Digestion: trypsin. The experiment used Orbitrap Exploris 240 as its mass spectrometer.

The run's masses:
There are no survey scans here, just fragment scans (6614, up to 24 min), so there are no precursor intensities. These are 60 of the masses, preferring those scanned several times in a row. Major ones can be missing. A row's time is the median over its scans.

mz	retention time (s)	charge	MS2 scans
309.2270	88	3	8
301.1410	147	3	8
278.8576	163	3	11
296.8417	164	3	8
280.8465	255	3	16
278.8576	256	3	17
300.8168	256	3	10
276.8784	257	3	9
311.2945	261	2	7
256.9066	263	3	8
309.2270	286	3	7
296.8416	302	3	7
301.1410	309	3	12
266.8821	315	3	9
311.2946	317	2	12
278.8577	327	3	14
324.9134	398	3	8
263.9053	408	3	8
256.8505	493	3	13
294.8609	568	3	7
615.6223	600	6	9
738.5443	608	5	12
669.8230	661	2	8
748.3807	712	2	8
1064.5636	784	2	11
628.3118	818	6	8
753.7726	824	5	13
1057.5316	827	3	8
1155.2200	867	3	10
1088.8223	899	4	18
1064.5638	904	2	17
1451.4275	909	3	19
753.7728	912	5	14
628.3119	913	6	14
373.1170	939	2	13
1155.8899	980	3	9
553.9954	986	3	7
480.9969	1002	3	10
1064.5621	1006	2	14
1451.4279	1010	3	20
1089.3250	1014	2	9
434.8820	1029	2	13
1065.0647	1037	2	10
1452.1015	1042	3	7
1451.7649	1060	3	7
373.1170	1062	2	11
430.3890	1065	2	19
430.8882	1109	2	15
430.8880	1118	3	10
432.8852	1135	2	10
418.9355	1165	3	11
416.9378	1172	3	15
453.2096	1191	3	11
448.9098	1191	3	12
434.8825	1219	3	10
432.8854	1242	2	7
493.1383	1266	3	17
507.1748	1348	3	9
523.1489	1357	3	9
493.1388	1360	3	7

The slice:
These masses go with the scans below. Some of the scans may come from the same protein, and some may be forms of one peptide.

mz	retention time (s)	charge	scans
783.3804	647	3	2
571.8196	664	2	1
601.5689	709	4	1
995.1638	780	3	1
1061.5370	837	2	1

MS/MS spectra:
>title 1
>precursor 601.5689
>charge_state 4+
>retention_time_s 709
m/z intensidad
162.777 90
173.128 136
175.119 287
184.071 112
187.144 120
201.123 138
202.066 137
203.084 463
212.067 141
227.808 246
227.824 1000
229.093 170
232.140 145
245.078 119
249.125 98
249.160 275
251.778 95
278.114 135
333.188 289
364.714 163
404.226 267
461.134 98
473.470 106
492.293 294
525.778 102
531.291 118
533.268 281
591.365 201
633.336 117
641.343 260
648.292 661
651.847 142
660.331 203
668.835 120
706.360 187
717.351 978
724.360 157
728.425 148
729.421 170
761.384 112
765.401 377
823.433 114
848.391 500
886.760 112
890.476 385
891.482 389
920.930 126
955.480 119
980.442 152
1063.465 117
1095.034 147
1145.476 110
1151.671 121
Peak labels:
  175.119 y1+
  333.188 y3+
  404.226 y4+
  533.268 y5+
  648.292 y6+
  761.384 y7+
  890.476 b7+
  765.401 b13++
  249.160 a2+
  891.482 b7+ isotope
Top candidate: YITDRQLPDKAIDLIDEAASR
Estimated confidence: fairly high
Lower-ranked matches: none in contention

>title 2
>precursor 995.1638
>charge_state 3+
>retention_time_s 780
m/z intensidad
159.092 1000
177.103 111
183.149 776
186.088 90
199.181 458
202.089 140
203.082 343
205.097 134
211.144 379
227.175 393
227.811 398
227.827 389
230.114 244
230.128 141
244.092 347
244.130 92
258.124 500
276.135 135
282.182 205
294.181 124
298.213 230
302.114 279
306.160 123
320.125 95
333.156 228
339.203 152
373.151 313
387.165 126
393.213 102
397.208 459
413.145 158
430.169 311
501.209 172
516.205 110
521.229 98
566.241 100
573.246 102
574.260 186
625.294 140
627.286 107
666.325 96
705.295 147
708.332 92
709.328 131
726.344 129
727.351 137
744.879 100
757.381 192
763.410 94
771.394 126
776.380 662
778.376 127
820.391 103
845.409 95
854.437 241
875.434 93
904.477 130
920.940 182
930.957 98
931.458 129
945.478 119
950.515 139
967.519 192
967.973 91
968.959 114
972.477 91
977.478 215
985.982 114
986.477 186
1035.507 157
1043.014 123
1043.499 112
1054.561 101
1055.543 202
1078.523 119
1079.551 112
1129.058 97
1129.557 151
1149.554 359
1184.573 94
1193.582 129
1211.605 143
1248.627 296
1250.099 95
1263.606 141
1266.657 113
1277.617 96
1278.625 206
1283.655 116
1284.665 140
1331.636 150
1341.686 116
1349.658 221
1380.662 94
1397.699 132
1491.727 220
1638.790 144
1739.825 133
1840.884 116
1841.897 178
Peak labels:
  306.160 y2+
  566.241 y4+
  776.380 y6+
  904.477 y7+
  1035.507 y8+
  1149.554 y9+
  1248.627 y10+
  1491.727 y12+
  1638.790 y13+
  1739.825 y14+
  1840.884 y15+
  920.940 y15++
  977.478 y16++
  1043.014 y17++
  1078.523 y18++
  1129.058 y19++
  1193.582 y20++
  227.175 b2+
  298.213 b3+
  968.959 y16-NH3++
  1184.573 y20-H2O++
  199.181 a2+
  244.130 internal AAT
  1129.557 y19++ isotope
  1841.897 y15+ isotope
Top candidate: LLAATQETAMLTTFNEVNMKPIMEMR
Estimated confidence: high
Lower-ranked matches: none in contention

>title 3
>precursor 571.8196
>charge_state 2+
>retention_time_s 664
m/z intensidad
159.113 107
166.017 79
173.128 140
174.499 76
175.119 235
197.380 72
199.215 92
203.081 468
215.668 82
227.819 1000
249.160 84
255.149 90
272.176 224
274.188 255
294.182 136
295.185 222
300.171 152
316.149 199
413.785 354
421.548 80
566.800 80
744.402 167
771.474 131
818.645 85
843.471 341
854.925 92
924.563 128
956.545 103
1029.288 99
Peak labels:
  175.119 y1+
  274.188 y2+
  744.402 y7+
  843.471 y8+
  956.545 y9+
  300.171 b2+
  272.176 a2+
Top candidate: WLVAQGVDVR
Estimated confidence: high
Lower-ranked matches: none in contention

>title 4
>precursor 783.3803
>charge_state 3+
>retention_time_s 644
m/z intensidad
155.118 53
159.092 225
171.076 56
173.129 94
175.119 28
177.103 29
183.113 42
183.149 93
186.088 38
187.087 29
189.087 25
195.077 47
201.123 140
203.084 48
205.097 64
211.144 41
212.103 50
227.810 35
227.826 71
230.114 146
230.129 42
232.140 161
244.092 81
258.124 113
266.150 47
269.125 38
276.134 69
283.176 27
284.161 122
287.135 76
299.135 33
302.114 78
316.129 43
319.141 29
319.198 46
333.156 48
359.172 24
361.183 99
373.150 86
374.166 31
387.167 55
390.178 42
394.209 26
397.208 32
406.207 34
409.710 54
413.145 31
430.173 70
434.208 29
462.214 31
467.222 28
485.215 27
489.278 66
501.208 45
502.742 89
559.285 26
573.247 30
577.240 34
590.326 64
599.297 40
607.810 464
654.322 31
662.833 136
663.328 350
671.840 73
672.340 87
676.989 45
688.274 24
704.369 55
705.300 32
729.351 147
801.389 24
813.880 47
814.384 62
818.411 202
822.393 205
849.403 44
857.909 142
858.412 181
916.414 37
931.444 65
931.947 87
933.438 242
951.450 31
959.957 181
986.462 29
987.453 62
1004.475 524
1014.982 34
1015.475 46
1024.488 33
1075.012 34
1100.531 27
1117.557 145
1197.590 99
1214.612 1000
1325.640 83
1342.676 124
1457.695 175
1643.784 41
Peak labels:
  175.119 y1+
  232.140 y2+
  361.183 y3+
  489.278 y4+
  590.326 y5+
  704.369 y6+
  818.411 y7+
  409.710 y7++
  933.438 y8+
  467.222 y8++
  1004.475 y9+
  502.742 y9++
  1117.557 y10+
  559.285 y10++
  1214.612 y11+
  607.810 y11++
  1342.676 y12+
  671.840 y12++
  1457.695 y13+
  729.351 y13++
  1643.784 y14+
  822.393 y14++
  857.909 y15++
  931.444 y16++
  959.957 y17++
  201.123 b2+
  801.389 y7-NH3+
  916.414 y8-NH3+
  986.462 y9-H2O+
  987.453 y9-NH3+
  1100.531 y10-NH3+
  1197.590 y11-NH3+
  599.297 y11-NH3++
  1325.640 y12-NH3+
  662.833 y12-H2O++
  663.328 y12-NH3++
  813.880 y14-NH3++
  849.403 y15-NH3++
  951.450 y17-NH3++
  1014.982 y18-H2O++
  1015.475 y18-NH3++
  183.113 b2-H2O+
  284.161 b3-H2O+
  173.129 a2+
  171.076 internal ST-H2O
  177.103 internal GF-CO
  183.149 internal PI-CO
  186.088 internal QG
  189.087 internal ST
  205.097 internal GF
  211.144 internal PI
  212.103 internal TQ-H2O
  230.114 internal TQ
  230.129 internal AW-CO
  244.092 internal DQ
  258.124 internal AW
  269.125 internal TQG-H2O
  276.134 internal GFA
  287.135 internal TQG
  302.114 internal WD
  333.156 internal QGF
  373.150 internal AWD
  374.166 internal STQG
  397.208 internal PIAD
  430.173 internal WDQ
  462.214 internal GFAW
  501.208 internal AWDQ
  159.092 Imm-W
  672.340 y12++ isotope
  814.384 y14-NH3++ isotope
  858.412 y15++ isotope
  931.947 y16++ isotope
Top candidate: LSTQGFAWDQPIADNNTKEGR
Estimated confidence: medium
Lower-ranked matches: none in contention

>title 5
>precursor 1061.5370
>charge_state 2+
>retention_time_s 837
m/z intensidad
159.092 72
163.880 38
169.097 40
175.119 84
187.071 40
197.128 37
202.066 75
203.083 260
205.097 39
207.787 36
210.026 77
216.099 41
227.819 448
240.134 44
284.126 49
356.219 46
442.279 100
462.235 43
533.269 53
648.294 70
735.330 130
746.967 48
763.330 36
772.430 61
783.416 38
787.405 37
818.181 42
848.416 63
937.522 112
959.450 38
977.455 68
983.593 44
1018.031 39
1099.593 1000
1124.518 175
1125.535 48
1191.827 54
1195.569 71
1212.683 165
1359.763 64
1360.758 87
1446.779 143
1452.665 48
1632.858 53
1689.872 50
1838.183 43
Peak labels:
  175.119 y1+
  772.430 y6+
  1099.593 y9+
  1212.683 y10+
  1359.763 y11+
  1446.779 y12+
  1632.858 y14+
  1689.872 y15+
  205.097 b2+
  763.330 b8+
  735.330 a8+
  356.219 internal ELI
  1360.758 y11+ isotope
Top candidate: FGVEGGESFIPMVNELIQR
Estimated confidence: medium
Lower-ranked matches: FGVEGGESFIPMVNEIIQR - very low

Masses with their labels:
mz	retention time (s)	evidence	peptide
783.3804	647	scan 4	LSTQGFAWDQPIADNNTKEGR (uncertain)
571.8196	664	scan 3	WLVAQGVDVR
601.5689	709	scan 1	YITDRQLPDKAIDLIDEAASR
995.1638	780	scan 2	LLAATQETAMLTTFNEVNMKPIMEMR
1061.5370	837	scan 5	FGVEGGESFIPMVNELIQR (I or L uncertain)